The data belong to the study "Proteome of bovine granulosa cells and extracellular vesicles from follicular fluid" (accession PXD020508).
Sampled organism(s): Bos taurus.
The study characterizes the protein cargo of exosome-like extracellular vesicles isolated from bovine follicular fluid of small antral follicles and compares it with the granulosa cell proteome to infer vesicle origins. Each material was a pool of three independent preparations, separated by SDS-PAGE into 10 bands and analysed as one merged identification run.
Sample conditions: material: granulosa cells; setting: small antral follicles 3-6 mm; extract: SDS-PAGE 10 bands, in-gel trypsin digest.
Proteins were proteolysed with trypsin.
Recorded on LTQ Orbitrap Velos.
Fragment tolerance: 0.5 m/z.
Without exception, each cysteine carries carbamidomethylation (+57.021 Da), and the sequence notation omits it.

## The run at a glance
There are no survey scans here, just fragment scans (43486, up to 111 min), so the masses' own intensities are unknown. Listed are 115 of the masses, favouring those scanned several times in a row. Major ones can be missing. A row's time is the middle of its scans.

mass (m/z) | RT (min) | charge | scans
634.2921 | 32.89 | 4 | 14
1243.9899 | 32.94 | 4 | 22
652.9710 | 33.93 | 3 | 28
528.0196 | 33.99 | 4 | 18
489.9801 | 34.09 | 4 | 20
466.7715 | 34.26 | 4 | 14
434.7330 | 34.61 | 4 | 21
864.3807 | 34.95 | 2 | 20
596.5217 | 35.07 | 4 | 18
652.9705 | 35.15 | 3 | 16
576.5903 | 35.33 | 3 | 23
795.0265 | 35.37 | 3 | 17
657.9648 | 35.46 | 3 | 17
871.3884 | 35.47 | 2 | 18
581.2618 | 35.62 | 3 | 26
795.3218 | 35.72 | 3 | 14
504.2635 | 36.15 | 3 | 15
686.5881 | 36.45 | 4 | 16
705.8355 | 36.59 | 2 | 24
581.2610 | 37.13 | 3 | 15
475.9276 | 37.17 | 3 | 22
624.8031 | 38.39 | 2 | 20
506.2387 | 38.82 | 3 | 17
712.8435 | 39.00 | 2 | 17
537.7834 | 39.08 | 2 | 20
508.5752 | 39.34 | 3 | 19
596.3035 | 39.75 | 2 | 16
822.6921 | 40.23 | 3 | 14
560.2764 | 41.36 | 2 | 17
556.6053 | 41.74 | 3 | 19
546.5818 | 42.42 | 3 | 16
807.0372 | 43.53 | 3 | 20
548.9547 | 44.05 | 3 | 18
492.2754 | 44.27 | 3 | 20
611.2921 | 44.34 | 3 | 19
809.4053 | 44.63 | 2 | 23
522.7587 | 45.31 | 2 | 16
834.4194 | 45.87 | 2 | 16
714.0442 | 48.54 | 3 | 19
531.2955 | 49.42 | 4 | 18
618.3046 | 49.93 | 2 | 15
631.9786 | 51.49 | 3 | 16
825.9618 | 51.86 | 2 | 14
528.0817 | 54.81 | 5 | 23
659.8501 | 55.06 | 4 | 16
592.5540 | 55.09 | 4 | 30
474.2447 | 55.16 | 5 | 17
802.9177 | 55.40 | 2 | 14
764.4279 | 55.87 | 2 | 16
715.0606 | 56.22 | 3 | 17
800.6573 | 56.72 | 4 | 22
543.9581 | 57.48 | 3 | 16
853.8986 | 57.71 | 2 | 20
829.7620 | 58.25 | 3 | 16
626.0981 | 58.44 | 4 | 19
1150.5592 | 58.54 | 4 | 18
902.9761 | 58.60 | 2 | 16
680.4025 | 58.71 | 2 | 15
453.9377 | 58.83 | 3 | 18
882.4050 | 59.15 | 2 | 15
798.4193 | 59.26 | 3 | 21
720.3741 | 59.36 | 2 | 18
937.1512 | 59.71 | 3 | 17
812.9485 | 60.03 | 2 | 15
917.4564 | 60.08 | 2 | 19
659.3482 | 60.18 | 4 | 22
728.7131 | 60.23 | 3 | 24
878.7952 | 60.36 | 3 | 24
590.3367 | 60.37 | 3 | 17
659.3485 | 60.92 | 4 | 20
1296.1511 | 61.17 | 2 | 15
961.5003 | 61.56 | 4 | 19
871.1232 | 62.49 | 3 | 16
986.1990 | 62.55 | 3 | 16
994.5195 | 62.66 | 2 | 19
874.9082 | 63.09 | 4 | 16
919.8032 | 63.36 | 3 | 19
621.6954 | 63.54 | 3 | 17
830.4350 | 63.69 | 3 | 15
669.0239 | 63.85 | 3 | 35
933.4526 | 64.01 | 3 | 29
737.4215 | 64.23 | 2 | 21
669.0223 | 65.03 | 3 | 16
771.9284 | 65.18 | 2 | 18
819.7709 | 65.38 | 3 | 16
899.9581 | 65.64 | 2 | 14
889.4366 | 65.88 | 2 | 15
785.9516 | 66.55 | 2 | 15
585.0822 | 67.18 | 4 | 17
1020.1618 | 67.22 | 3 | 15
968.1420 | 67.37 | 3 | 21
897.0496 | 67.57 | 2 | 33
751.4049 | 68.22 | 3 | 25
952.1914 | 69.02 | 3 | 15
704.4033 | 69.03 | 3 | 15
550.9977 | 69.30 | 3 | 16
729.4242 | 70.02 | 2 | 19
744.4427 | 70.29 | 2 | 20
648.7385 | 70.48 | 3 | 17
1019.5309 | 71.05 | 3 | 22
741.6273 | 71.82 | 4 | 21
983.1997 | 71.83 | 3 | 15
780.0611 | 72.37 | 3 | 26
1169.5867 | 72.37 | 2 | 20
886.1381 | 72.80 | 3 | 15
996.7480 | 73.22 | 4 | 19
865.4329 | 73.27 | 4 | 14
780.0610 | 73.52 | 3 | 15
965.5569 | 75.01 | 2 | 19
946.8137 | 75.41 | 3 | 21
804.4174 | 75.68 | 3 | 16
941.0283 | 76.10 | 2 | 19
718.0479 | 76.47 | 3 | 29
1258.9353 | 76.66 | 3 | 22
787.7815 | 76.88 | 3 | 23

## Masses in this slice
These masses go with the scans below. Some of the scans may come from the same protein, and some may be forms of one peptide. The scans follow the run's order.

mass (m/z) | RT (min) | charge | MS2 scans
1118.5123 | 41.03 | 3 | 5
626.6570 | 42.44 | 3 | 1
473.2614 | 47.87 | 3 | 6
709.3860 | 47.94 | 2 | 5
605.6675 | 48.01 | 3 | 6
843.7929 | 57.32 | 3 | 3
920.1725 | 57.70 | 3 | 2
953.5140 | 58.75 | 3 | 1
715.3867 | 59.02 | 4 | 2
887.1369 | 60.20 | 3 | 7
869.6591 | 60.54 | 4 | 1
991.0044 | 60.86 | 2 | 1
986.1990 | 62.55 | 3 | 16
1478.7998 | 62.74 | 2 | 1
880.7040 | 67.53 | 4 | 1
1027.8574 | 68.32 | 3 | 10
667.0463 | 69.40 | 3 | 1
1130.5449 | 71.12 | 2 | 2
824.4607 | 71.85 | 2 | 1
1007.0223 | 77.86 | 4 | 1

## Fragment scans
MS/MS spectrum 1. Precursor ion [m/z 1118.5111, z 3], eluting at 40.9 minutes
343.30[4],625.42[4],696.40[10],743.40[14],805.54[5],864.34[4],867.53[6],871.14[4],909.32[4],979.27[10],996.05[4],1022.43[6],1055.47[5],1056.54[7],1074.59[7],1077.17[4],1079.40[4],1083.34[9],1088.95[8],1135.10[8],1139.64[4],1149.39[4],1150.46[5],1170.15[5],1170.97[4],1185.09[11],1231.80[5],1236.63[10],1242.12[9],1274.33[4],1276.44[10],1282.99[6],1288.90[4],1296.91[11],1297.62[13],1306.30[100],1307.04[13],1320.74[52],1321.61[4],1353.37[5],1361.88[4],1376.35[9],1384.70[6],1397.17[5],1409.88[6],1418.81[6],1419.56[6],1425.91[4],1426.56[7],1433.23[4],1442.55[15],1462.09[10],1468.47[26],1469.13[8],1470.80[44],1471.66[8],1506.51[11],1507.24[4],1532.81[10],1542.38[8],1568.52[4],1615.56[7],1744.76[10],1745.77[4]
Candidate: ATVAAGDQPADAEM(ox)RDEPKNDVAGGQPQVEAEA (very high)
Annotation:
b4	343.30
b8-18	696.40
y7	743.40
y16(2+)	805.54
b29(3+) or b11-18	979.27
y11	1056.54
y22-18(2+)	1170.15
b23(2+)	1185.09
y23(2+)	1236.63
b25(2+)	1242.12
b26(2+)	1306.30
y25(2+)	1320.74
b28(2+)	1418.81
y27-18(2+)	1433.23
y27(2+)	1442.55
y28-17(2+) or y28-18(2+)	1462.09
b29(2+)	1468.47
y28(2+)	1470.80
y29(2+)	1506.51
b30(2+) or y30-18(2+)	1532.81
b31(2+)	1568.52
b16	1615.56
b17	1744.76
b17+i	1745.77

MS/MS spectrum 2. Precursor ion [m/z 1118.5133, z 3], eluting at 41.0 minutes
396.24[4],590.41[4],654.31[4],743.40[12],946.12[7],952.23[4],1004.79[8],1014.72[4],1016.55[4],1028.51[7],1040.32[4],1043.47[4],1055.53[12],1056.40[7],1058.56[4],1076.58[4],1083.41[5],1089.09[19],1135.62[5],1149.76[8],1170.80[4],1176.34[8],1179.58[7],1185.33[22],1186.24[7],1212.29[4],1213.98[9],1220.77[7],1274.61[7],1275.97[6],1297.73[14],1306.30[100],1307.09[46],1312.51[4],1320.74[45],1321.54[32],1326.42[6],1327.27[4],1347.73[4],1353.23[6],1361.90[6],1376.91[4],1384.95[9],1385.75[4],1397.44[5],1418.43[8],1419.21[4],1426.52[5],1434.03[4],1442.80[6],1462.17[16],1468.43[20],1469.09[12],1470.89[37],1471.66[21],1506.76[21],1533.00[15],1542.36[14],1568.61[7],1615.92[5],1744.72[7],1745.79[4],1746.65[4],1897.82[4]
Same precursor as scan 1 and at about the same time. Shared peaks include that scan's b17, b23(2+), b26(2+), b29(2+), y7, y25(2+) and y28(2+).
Candidate: ATVAAGDQPADAEM(ox)RDEPKNDVAGGQPQVEAEA (high)
Annotation:
b5-18	396.24
y7	743.40
y29(3+)	1004.79
y31-18(3+) or y31-17(3+)	1055.53
b32(3+) or y32-18(3+)	1089.09
b22(2+)	1149.76
b23-18(2+)	1176.34
b23(2+)	1185.33
b24(2+)	1213.98
b26(2+)	1306.30
y25(2+)	1320.74
y26(2+)	1384.95
b29(2+)	1468.43
y28(2+)	1470.89
b30(2+)	1533.00
b17	1744.72
b17+i	1745.79

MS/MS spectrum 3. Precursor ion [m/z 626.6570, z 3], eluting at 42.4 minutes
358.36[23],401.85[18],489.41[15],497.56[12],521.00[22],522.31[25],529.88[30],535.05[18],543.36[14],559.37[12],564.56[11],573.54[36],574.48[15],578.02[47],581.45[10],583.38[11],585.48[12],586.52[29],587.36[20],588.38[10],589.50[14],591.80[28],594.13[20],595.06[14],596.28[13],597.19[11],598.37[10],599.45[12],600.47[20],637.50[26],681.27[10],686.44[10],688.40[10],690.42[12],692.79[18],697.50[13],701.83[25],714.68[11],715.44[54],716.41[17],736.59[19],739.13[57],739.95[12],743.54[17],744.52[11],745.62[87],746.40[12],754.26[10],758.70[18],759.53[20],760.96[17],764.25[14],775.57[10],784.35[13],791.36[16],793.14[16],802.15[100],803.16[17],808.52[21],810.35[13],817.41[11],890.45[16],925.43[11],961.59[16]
Candidate: QFLSETEKLSPEDRAK (very high)
Annotation:
y4	489.41
y9(2+)	522.31
b9-18(2+)	529.88
b10-18(2+)	573.54
y11(2+)	637.50
y12(2+)	701.83
y6	715.44
y6+i	716.41
y13(2+)	745.62
y14(2+)	802.15
b7-18	817.41

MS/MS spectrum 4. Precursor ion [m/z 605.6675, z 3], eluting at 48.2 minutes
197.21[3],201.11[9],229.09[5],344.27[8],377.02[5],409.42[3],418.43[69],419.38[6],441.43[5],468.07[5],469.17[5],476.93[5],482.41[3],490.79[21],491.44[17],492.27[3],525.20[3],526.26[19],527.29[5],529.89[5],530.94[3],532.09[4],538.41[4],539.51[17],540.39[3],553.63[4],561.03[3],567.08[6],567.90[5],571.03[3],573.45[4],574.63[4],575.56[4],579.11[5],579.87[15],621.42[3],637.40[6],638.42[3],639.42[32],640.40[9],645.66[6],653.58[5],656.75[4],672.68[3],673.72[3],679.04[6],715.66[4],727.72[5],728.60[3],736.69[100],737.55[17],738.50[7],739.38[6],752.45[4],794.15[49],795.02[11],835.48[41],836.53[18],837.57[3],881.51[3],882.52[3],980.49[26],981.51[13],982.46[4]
Candidate: DLDPARVNVPVIGGHAGK (very high)
Annotation:
a2	201.11
b2	229.09
b3	344.27
y9(2+)	418.43
b9(2+)	490.79
y6	526.26
y6+i	527.29
b10(2+)	539.51
b11-18(2+)	579.87
y7-18	621.42
y7	639.42
y15(2+)	736.69
y16(2+)	794.15
y9	835.48
y9+i	836.53
b8	881.51
b9	980.49
b9+i	981.51

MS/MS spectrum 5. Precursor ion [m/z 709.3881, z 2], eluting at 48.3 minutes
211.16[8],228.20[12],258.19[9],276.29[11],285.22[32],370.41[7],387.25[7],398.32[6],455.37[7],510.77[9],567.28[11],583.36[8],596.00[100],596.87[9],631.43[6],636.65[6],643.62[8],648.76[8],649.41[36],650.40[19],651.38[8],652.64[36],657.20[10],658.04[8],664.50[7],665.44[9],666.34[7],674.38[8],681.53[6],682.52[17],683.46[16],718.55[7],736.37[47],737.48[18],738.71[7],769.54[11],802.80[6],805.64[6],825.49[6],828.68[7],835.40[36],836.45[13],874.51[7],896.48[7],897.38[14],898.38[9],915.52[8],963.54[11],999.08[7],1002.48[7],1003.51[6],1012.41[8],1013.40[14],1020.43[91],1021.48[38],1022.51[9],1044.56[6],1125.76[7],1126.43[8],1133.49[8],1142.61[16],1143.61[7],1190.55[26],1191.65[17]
Candidate: NLGIGKVSPFEEK (very high)
Annotation:
b2-17	211.16
b2	228.20
y2-18	258.19
y2	276.29
b3	285.22
a4	370.41
y3-18	387.25
b4	398.32
b5	455.37
y9(2+)	510.77
y10(2+)	567.28
b6	583.36
y11(2+)	596.00
y5-18	631.43
y5	649.41
y5+i	650.40
y12(2+)	652.64
b7-18	664.50
b7-17	665.44
b7	682.52
y6	736.37
y6+i	737.48
b8	769.54
y7	835.40
y7+i	836.45
y8	963.54
y9-18	1002.48
b10	1013.40
y9	1020.43
y9+i	1021.48
b11-17	1125.76
b11	1142.61
b11+i	1143.61
y11	1190.55
y11+i	1191.65

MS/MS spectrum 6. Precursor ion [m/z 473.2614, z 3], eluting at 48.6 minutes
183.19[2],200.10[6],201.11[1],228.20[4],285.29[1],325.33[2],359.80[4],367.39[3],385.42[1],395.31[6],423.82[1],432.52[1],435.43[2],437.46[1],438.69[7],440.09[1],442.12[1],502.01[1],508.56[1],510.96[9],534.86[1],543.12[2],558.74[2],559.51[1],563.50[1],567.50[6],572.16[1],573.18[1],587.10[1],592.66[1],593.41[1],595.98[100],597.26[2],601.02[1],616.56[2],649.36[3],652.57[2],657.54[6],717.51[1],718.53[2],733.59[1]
Same neutral mass as scan 5, in a different charge state and at about the same time. Shared peaks include that scan's b2, y5, y9(2+), y10(2+), y11(2+) and y12(2+).
Candidate: NLGIGKVSPFEEK (very high)
Annotation:
a2	200.10
b2	228.20
y6-18(2+)	359.80
y12(3+)	435.43
y9(2+)	510.96
y10(2+)	567.50
y11(2+)	595.98
y5	649.36
y12(2+)	652.57

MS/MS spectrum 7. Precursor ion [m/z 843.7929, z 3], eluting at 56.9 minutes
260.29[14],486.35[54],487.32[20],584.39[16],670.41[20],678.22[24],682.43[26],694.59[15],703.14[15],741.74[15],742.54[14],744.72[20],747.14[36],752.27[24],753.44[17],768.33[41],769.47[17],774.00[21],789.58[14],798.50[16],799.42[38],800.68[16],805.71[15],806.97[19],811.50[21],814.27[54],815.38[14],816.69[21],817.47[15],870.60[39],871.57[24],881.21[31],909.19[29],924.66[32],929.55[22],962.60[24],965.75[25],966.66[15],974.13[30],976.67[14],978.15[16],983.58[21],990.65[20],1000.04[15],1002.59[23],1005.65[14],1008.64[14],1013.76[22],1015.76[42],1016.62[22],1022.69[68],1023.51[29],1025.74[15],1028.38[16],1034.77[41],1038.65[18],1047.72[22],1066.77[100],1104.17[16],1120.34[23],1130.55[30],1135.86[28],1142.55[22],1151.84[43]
Against scan 5, the neutral mass is about 1111.60 Da heavier. Recurring here: scan 5's b7 and b11. Shifted by that mass, divided by the ion's charge: that scan's y9(2+) to 1066.77 (y19(2+) here), y11(2+) to 1151.84 (y21(2+) here).
Candidate: NLGIGKVSPFEEKM(ox)IAEAIPELK (very high)
Annotation:
y2	260.29
y4	486.35
y4+i	487.32
y6	670.41
b7	682.43
y12(2+)	694.59
y21(3+)	768.33
b14(2+)	774.00
y7	799.42
y8	870.60
y8+i	871.57
y15(2+)	881.21
y16(2+)	924.66
y17(2+)	974.13
y9	983.58
b19(2+)	1022.69
y19(2+)	1066.77
y10	1130.55
b21(2+)	1135.86
b11	1142.55
y21(2+)	1151.84

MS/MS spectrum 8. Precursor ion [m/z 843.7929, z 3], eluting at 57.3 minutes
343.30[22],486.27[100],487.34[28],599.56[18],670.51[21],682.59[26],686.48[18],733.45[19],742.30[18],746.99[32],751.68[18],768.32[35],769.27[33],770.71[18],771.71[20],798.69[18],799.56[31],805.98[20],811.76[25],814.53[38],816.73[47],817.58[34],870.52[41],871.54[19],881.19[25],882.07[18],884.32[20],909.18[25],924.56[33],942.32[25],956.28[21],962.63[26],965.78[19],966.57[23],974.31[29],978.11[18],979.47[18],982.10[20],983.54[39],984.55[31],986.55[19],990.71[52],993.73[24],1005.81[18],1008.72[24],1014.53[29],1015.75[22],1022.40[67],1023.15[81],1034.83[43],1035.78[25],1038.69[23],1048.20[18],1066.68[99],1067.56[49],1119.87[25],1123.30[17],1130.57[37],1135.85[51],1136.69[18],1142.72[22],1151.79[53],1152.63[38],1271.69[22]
The same precursor as scan 7 and at about the same time. Shared peaks include that scan's y9, y10, y15(2+), y16(2+), y17(2+), y19(2+), y21(2+) and y21(3+).
Candidate: NLGIGKVSPFEEKM(ox)IAEAIPELK (very high)
Annotation:
y4	486.27
y4+i	487.34
y6	670.51
y21(3+)	768.32
y7	799.56
y22(3+)	805.98
y8	870.52
y8+i	871.54
y15(2+)	881.19
y16(2+)	924.56
y17(2+)	974.31
y9	983.54
y9+i	984.55
b19(2+)	1022.40
y19(2+)	1066.68
y20(2+)	1123.30
y10	1130.57
b21(2+)	1135.85
b11 or y21-18(2+)	1142.72
y21(2+)	1151.79
b12	1271.69

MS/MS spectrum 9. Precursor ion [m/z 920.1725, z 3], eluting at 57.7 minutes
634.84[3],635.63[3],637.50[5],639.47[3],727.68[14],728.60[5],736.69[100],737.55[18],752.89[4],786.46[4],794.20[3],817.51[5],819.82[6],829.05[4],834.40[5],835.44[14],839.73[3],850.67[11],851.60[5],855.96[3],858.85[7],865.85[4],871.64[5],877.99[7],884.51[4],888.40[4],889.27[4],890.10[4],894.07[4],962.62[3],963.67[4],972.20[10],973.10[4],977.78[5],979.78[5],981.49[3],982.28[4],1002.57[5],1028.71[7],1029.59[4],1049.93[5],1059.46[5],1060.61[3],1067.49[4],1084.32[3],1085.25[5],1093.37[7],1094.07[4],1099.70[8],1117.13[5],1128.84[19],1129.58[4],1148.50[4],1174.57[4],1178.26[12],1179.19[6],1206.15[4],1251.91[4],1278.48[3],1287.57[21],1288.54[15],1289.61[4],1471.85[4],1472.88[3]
Relative to scan 4, the neutral mass is about 943.51 Da heavier. The peaks in common include that scan's y7, y9 and y15(2+). Shifted by that mass: that scan's b3 to 1287.57 (b12 here).
Candidate: ANAFVAELKDLDPARVNVPVIGGHAGK (very high)
Annotation:
y7	639.47
y15(2+)	736.69
y9	835.44
y17(2+)	850.67
b16(2+)	855.96
y19(2+)	972.20
y20(2+)	1028.71
b10	1059.46
b21(2+)	1117.13
y22(2+)	1128.84
y23(2+)	1178.26
b12	1287.57
b12+i	1288.54
y15	1471.85
y15+i	1472.88

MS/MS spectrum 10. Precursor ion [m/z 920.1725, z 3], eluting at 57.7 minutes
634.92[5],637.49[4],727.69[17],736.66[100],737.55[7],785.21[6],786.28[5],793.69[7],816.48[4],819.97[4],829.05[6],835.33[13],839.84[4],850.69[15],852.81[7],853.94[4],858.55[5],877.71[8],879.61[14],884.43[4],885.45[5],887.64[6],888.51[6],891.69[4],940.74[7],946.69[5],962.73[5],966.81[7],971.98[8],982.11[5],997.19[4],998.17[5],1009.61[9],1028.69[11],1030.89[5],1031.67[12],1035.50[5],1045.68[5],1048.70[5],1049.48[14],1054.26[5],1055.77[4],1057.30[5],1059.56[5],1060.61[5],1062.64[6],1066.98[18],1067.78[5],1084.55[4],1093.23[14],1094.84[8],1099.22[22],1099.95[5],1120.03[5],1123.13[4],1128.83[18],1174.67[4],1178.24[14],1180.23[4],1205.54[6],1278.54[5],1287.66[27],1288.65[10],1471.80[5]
The same precursor as scan 9 and at about the same time. The peaks in common include that scan's b12, y9, y15, y15(2+), y17(2+), y20(2+), y22(2+) and y23(2+).
Candidate: ANAFVAELKDLDPARVNVPVIGGHAGK (high)
Annotation:
y15(2+)	736.66
b8	816.48
y9	835.33
y17(2+)	850.69
y20(2+)	1028.69
y11-17 or a10	1031.67
y11	1048.70
b10	1059.56
y21(2+)	1093.23
y22(2+)	1128.83
y23(2+)	1178.24
b12	1287.66
b12+i	1288.65
y15	1471.80

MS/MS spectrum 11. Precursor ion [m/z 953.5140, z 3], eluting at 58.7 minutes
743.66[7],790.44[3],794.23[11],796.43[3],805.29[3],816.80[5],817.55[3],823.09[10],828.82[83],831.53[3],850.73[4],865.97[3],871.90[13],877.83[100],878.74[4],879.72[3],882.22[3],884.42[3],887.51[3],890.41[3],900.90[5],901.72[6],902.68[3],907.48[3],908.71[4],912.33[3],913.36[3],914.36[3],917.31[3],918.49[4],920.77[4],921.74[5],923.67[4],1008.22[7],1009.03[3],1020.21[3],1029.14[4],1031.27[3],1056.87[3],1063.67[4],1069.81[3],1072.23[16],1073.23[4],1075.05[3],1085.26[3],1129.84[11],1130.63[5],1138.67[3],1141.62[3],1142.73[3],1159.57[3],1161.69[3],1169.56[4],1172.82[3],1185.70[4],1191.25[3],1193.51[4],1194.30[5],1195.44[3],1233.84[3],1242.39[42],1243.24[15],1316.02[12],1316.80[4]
Candidate: VEFPQDQLTTLTGRIQEAGTEVVKAK (very high)
Annotation:
y15(2+) or b14(2+)	794.23
y23(3+)	828.82
y8	831.53
y24-18(3+) or y24-17(3+)	871.90
y24(3+)	877.83
y20(2+)	1072.23
y21(2+)	1129.84
y23(2+)	1242.39
y24(2+)	1316.02

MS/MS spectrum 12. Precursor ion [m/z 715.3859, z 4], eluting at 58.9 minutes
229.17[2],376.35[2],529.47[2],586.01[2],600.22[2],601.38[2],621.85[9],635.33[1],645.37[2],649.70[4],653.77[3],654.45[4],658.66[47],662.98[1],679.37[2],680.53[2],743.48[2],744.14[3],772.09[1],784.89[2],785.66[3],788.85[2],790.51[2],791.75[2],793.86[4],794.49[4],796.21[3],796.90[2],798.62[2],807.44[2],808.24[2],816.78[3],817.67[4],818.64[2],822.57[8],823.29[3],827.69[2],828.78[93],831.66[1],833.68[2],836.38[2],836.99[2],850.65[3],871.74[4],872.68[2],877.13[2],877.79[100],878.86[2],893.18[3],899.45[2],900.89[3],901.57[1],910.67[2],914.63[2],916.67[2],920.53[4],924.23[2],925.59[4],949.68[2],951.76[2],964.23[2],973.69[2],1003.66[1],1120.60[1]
Candidate: VEFPQDQLTTLTGRIQEAGTEVVKAK (very high)
Annotation:
b2	229.17
y23(3+)	828.78
y24(3+)	877.79
y18(2+)	951.76

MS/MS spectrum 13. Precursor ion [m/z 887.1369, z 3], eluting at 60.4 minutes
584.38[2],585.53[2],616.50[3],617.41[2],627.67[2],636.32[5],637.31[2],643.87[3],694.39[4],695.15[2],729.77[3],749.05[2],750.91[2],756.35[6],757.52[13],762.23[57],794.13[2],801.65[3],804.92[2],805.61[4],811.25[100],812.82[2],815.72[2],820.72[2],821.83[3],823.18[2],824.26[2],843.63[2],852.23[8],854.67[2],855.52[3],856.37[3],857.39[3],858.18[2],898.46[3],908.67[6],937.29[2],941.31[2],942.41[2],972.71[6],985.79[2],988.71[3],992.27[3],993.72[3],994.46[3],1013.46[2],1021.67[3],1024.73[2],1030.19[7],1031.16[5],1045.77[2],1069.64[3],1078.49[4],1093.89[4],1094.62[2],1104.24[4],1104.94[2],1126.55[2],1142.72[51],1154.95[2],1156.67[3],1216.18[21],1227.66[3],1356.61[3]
Against scan 12, this peptide measures about 199.13 Da lighter. Moved by the same mass, divided by the ion's charge: scan 12's y18(2+) to 852.23 (y16(2+) here), y23(3+) to 762.23 (y21(3+) here), y24(3+) to 811.25 (y22(3+) here).
Candidate: VEFPQDQLTTLTGRIQEAGTEVVK (very high)
Annotation:
y12(2+)	643.87
y13(2+)	694.39
y21(3+)	762.23
y15(2+)	801.65
y22(3+)	811.25
y16(2+)	852.23
y17(2+)	908.67
y18(2+)	972.71
y19(2+)	1030.19
y21(2+)	1142.72
y22(2+)	1216.18

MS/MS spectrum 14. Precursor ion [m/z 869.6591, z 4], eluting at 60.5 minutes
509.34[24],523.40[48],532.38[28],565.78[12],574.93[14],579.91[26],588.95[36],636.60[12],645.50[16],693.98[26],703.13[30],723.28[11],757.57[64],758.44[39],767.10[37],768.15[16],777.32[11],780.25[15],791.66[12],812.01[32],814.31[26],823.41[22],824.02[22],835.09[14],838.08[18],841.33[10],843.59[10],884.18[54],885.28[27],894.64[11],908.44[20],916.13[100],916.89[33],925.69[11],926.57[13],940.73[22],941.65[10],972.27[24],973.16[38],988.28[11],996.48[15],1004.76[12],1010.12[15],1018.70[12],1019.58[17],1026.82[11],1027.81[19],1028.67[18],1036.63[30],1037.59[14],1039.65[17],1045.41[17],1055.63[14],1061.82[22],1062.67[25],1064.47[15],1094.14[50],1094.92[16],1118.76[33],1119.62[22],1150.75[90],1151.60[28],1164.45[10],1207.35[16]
Candidate: EGSSHNWQHIIDQIGM(ox)FCYTGLKPEQVER (high)
Annotation:
b9(2+)	532.38
b10(2+)	588.95
b11(2+)	645.50
y6	757.57
y6+i	758.44
b13(2+)	767.10
b7-18	780.25
b14(2+)	823.41
b8-18	908.44
y15(2+)	916.13
b16(2+)	925.69
b8	926.57
y17(2+)	1036.63
b9-18	1045.41
y9	1055.63
y18(2+)	1094.14
y19(2+)	1150.75
y20(2+)	1207.35

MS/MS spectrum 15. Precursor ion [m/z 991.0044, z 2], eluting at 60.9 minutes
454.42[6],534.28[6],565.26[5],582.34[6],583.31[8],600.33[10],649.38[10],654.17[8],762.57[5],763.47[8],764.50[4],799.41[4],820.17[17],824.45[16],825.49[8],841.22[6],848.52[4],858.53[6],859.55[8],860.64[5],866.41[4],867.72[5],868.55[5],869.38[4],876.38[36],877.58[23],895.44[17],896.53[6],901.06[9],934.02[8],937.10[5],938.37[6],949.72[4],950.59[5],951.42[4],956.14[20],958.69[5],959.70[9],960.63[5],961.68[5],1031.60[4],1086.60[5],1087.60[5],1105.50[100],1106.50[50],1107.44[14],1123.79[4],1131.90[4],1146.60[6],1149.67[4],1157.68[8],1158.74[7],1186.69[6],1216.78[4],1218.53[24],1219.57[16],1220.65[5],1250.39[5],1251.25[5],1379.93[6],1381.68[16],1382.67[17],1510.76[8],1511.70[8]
Candidate: NLDKEYLPIAGLAEFCK (very high)
Annotation:
y4-18	565.26
b5-18	582.34
b5	600.33
y5	654.17
b6	763.47
b6+i	764.50
y14(2+)	820.17
y7	824.45
y7+i	825.49
a7	848.52
b7-18	858.53
b7-17	859.55
b7-17+i	860.64
b7	876.38
b7+i	877.58
y8	895.44
y8+i	896.53
y16(2+)	934.02
b9	1086.60
y10-18	1087.60
y10	1105.50
y10+i	1106.50
b10	1157.68
b10+i	1158.74
a11	1186.69
y11	1218.53
y11+i	1219.57
y12	1381.68
y12+i	1382.67
y13	1510.76
y13+i	1511.70

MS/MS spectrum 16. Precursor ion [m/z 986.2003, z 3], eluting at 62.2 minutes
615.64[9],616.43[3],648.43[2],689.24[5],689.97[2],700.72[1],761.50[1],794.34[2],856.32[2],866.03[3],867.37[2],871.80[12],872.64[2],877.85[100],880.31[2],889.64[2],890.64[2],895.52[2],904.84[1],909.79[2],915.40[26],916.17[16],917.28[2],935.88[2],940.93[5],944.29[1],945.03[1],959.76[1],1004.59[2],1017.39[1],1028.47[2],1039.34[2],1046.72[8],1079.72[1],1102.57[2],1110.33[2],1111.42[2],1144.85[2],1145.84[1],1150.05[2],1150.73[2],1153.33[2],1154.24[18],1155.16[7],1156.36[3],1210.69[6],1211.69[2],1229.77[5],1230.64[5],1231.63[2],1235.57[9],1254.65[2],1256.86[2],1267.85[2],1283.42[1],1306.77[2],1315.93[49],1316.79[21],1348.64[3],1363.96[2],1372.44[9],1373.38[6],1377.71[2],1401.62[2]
Candidate: TIIPLISQCTPKVEFPQDQLTTLTGR (high)
Annotation:
y11(2+)	615.64
y6	648.43
y8	889.64
y8+i	890.64
y16(2+)	915.40
y19(2+)	1110.33
y11	1229.77
y11+i	1230.64

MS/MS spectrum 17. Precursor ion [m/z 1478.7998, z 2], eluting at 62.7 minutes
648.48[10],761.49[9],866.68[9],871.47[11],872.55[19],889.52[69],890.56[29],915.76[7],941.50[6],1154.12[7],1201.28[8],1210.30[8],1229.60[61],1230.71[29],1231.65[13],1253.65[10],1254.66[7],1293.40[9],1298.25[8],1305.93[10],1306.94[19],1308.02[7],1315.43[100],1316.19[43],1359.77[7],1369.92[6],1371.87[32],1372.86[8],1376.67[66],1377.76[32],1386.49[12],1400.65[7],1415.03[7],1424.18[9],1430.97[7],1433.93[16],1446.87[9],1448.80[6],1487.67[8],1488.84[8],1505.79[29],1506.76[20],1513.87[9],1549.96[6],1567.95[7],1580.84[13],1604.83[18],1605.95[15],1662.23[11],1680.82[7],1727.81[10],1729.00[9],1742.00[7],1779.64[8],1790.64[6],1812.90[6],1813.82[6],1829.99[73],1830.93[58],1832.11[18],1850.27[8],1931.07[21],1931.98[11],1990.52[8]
Same neutral mass as scan 16, in a different charge state and at about the same time. Shared peaks include scan 16's y6, y8, y11 and y16(2+).
Candidate: TIIPLISQCTPKVEFPQDQLTTLTGR (very high)
Annotation:
y6	648.48
y7	761.49
b8	866.68
y8-18	871.47
y8-17	872.55
y8	889.52
y8+i	890.56
y16(2+)	915.76
y21-18(2+)	1201.28
y21(2+)	1210.30
y11	1229.60
y11+i	1230.71
y23(2+)	1315.43
y12-17	1359.77
y24(2+)	1371.87
y12	1376.67
y12+i	1377.76
y13-18	1487.67
y13	1505.79
y13+i	1506.76
b14	1580.84
y14	1604.83
y14+i	1605.95
b15	1727.81
b15+i	1729.00
y16-17	1812.90
y16-17+i	1813.82
y16	1829.99
y16+i	1830.93
y17	1931.07
y17+i	1931.98

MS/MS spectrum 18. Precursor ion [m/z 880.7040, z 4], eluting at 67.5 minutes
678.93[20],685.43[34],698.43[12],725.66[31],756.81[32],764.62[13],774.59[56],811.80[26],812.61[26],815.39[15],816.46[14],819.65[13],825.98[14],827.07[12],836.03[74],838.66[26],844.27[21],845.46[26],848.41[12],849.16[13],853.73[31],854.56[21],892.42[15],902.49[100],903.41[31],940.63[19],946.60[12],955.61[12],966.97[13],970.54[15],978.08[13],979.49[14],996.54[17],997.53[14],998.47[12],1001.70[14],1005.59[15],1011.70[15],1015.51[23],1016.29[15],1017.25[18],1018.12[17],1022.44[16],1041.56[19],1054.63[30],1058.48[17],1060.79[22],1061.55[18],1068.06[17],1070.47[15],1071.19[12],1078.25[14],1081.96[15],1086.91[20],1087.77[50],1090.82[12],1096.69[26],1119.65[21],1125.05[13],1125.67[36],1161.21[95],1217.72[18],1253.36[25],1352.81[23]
Candidate: NLDKEYLPIAGLAEFCKASAELALGENNEVLK (high)
Annotation:
y6-18	698.43
b14(2+)	764.62
b21(3+)	774.59
b23(3+)	836.03
y7	845.46
y8	902.49
y8+i	903.41
y9	1015.51
b30(3+) or b20-18(2+)	1087.77
b20(2+)	1096.69
b31(3+)	1125.67
b21(2+)	1161.21
y23(2+) or b22(2+)	1217.72
b23(2+)	1253.36

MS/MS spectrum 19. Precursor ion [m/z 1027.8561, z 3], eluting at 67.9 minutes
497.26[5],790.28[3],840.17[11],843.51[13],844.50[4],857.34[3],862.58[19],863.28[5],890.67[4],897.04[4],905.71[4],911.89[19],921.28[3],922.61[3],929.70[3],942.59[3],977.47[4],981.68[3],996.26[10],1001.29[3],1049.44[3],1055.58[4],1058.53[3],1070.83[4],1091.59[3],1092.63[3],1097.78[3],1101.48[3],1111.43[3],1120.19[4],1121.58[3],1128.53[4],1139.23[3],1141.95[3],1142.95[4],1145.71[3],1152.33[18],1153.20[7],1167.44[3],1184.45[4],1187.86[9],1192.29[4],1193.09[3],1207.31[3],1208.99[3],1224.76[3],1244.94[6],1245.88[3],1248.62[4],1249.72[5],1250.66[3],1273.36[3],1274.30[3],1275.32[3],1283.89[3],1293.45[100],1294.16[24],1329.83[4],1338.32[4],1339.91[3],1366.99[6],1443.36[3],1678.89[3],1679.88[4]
Candidate: SYVM(ox)PNAPVDEAIPLEHFLVPIESIER (high)
Annotation:
b4	497.26
y14(2+)	840.17
y7	843.51
y7+i	844.50
y23(3+)	862.58
y24(3+)	911.89
y8	942.59
y17(2+)	996.26
y9	1055.58
b20(2+)	1120.19
y20(2+)	1152.33
y21(2+)	1187.86
y22(2+)	1244.94
y23(2+)	1293.45
y11	1339.91
y24(2+)	1366.99
y14	1678.89

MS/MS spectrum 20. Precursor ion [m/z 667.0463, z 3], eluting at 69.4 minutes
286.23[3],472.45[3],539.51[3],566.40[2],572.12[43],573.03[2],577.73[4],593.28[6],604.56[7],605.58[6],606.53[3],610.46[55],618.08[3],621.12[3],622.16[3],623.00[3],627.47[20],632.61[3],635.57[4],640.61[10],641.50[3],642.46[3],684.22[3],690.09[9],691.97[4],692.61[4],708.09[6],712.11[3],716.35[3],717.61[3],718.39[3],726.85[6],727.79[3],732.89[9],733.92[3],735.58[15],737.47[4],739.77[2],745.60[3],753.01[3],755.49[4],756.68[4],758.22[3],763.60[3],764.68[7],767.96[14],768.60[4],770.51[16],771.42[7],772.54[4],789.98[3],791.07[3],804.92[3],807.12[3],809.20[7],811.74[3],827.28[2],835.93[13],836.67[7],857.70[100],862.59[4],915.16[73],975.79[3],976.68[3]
Candidate: GIDPFSLDALAKEGIIALR (very high)
Annotation:
b3	286.23
y4	472.45
y16(3+)	572.12
y17(3+)	610.46
y14(2+)	735.58
y16(2+)	857.70
y17(2+)	915.16

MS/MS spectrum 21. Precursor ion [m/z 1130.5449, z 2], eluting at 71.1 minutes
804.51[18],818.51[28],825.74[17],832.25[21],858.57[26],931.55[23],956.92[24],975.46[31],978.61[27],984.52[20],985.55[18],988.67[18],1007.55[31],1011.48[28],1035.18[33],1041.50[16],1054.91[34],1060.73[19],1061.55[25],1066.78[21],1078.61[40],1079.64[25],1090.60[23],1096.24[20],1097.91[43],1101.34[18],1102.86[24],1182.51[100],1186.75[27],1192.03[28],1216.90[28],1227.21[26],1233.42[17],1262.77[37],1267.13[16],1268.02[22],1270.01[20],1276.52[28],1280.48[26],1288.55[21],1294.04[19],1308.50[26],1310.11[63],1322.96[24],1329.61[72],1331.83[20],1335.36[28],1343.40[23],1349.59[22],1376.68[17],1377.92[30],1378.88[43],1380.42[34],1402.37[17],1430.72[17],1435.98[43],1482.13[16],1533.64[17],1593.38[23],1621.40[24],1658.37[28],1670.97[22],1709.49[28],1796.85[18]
Candidate: VM(ox)PFVDILFGNEM(ox)EAAAFAR (high)
Annotation:
b7	818.51
b8	931.55
y18(2+)	1007.55
y9	1011.48
b9	1078.61
b9+i	1079.64
y11	1182.51
y12	1329.61
b16	1796.85

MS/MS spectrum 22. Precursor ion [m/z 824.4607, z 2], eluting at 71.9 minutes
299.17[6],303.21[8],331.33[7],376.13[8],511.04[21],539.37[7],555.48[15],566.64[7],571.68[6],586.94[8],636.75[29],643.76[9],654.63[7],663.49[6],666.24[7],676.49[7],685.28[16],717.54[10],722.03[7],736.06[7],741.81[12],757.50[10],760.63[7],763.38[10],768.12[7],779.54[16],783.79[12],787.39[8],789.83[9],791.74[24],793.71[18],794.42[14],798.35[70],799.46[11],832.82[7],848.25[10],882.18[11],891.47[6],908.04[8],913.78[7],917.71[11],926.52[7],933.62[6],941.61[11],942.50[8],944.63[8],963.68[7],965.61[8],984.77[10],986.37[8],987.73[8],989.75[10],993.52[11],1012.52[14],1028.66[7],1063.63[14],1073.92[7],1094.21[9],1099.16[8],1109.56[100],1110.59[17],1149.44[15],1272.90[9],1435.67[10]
Candidate: VLYYPTLLYTVFR (very high)
Annotation:
b3	376.13
b4	539.37
y9(2+)	555.48
y10(2+)	636.75
y5	685.28
y6	798.35
y6+i	799.46
b8	963.68
y8	1012.52
y9	1109.56
y9+i	1110.59
y11	1435.67

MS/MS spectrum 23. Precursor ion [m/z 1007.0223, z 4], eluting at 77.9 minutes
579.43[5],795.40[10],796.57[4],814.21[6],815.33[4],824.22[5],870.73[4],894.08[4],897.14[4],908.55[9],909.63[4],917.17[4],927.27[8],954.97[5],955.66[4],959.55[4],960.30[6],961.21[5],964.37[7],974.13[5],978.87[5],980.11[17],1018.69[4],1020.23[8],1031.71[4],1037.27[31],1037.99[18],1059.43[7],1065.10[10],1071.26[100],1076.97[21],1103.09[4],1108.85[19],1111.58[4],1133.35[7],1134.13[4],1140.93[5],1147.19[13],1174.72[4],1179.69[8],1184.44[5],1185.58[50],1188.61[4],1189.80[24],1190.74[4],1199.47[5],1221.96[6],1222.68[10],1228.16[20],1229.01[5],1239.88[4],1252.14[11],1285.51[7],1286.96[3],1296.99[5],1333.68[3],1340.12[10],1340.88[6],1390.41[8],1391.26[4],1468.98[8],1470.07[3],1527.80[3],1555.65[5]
Candidate: VATAQDDITGDGTTSN(deam)VLIIGELLKQADLYISEGLHPR (low) / VATAQDDITGDGTTSNVLIIGELLKQ(deam)ADLYISEGLHPR (very low) / VATAQ(deam)DDITGDGTTSNVLIIGELLKQADLYISEGLHPR (very low)
Positional isomers that this scan does not fully resolve.
Annotation (first sequence):
y5	579.43
y7	795.40
y7+i	796.57
y8	908.55
y8+i	909.63
y16(2+)	927.27
y29(3+)	1037.99
y30(3+) or y9	1071.26
y19(2+)	1076.97
y20(2+)	1133.35
y33(3+)	1185.58
y21(2+)	1189.80
y34-18(3+) or y34-17(3+)	1222.68
y35(3+) or b36(3+)	1252.14
y23(2+)	1296.99
y24(2+)	1340.12

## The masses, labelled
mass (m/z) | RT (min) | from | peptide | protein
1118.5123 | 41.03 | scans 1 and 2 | ATVAAGDQPADAEM(ox)RDEPKNDVAGGQPQVEAEA | FKBP4
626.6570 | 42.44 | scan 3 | QFLSETEKLSPEDRAK | UCHL1
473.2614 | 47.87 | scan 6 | NLGIGKVSPFEEK | MDH2
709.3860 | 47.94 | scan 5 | NLGIGKVSPFEEK | MDH2
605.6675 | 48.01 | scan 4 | DLDPARVNVPVIGGHAGK | MDH2
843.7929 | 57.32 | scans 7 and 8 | NLGIGKVSPFEEKM(ox)IAEAIPELK | MDH2
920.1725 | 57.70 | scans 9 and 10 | ANAFVAELKDLDPARVNVPVIGGHAGK | MDH2
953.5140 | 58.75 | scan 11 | VEFPQDQLTTLTGRIQEAGTEVVKAK | MDH2
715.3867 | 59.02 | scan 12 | VEFPQDQLTTLTGRIQEAGTEVVKAK | MDH2
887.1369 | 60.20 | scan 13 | VEFPQDQLTTLTGRIQEAGTEVVK | MDH2
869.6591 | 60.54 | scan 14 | EGSSHNWQHIIDQIGM(ox)FCYTGLKPEQVER | GOT2
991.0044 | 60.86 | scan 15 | NLDKEYLPIAGLAEFCK | GOT2
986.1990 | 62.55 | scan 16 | TIIPLISQCTPKVEFPQDQLTTLTGR | MDH2
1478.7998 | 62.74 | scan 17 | TIIPLISQCTPKVEFPQDQLTTLTGR | MDH2
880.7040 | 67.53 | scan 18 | NLDKEYLPIAGLAEFCKASAELALGENNEVLK | GOT2
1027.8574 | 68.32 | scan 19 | SYVM(ox)PNAPVDEAIPLEHFLVPIESIER | ENDOG
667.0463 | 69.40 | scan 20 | GIDPFSLDALAKEGIIALR | CCT6A
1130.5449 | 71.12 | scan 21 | VM(ox)PFVDILFGNEM(ox)EAAAFAR | ADK
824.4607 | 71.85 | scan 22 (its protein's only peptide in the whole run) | VLYYPTLLYTVFR | NDUFS3 (rests on one peptide)
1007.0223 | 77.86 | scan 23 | VATAQDDITGDGTTSN(deam)VLIIGELLKQADLYISEGLHPR (site uncertain) | CCT6A (or a close relative)

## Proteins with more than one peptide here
- Scans 4, 5, 6, 7, 8, 9, 10, 11, 12, 13, 16 and 17: 7 peptides of Malate dehydrogenase, mitochondrial (MDH2, Q32LG3). These scans cover residues 177-241 and 302-324 of its 338 residues.
- Scans 14, 15 and 18: 3 peptides of Aspartate aminotransferase, mitochondrial (GOT2, P12344). These scans cover residues 91-122 and 365-393 of its 430 residues.
- Scans 20 and 23: 2 peptides of T-complex protein 1 subunit zeta (CCT6A, Q3MHL7). These scans cover residues 80-117 and 296-314 of its 531 residues. 1 of the peptides could also come from a close relative.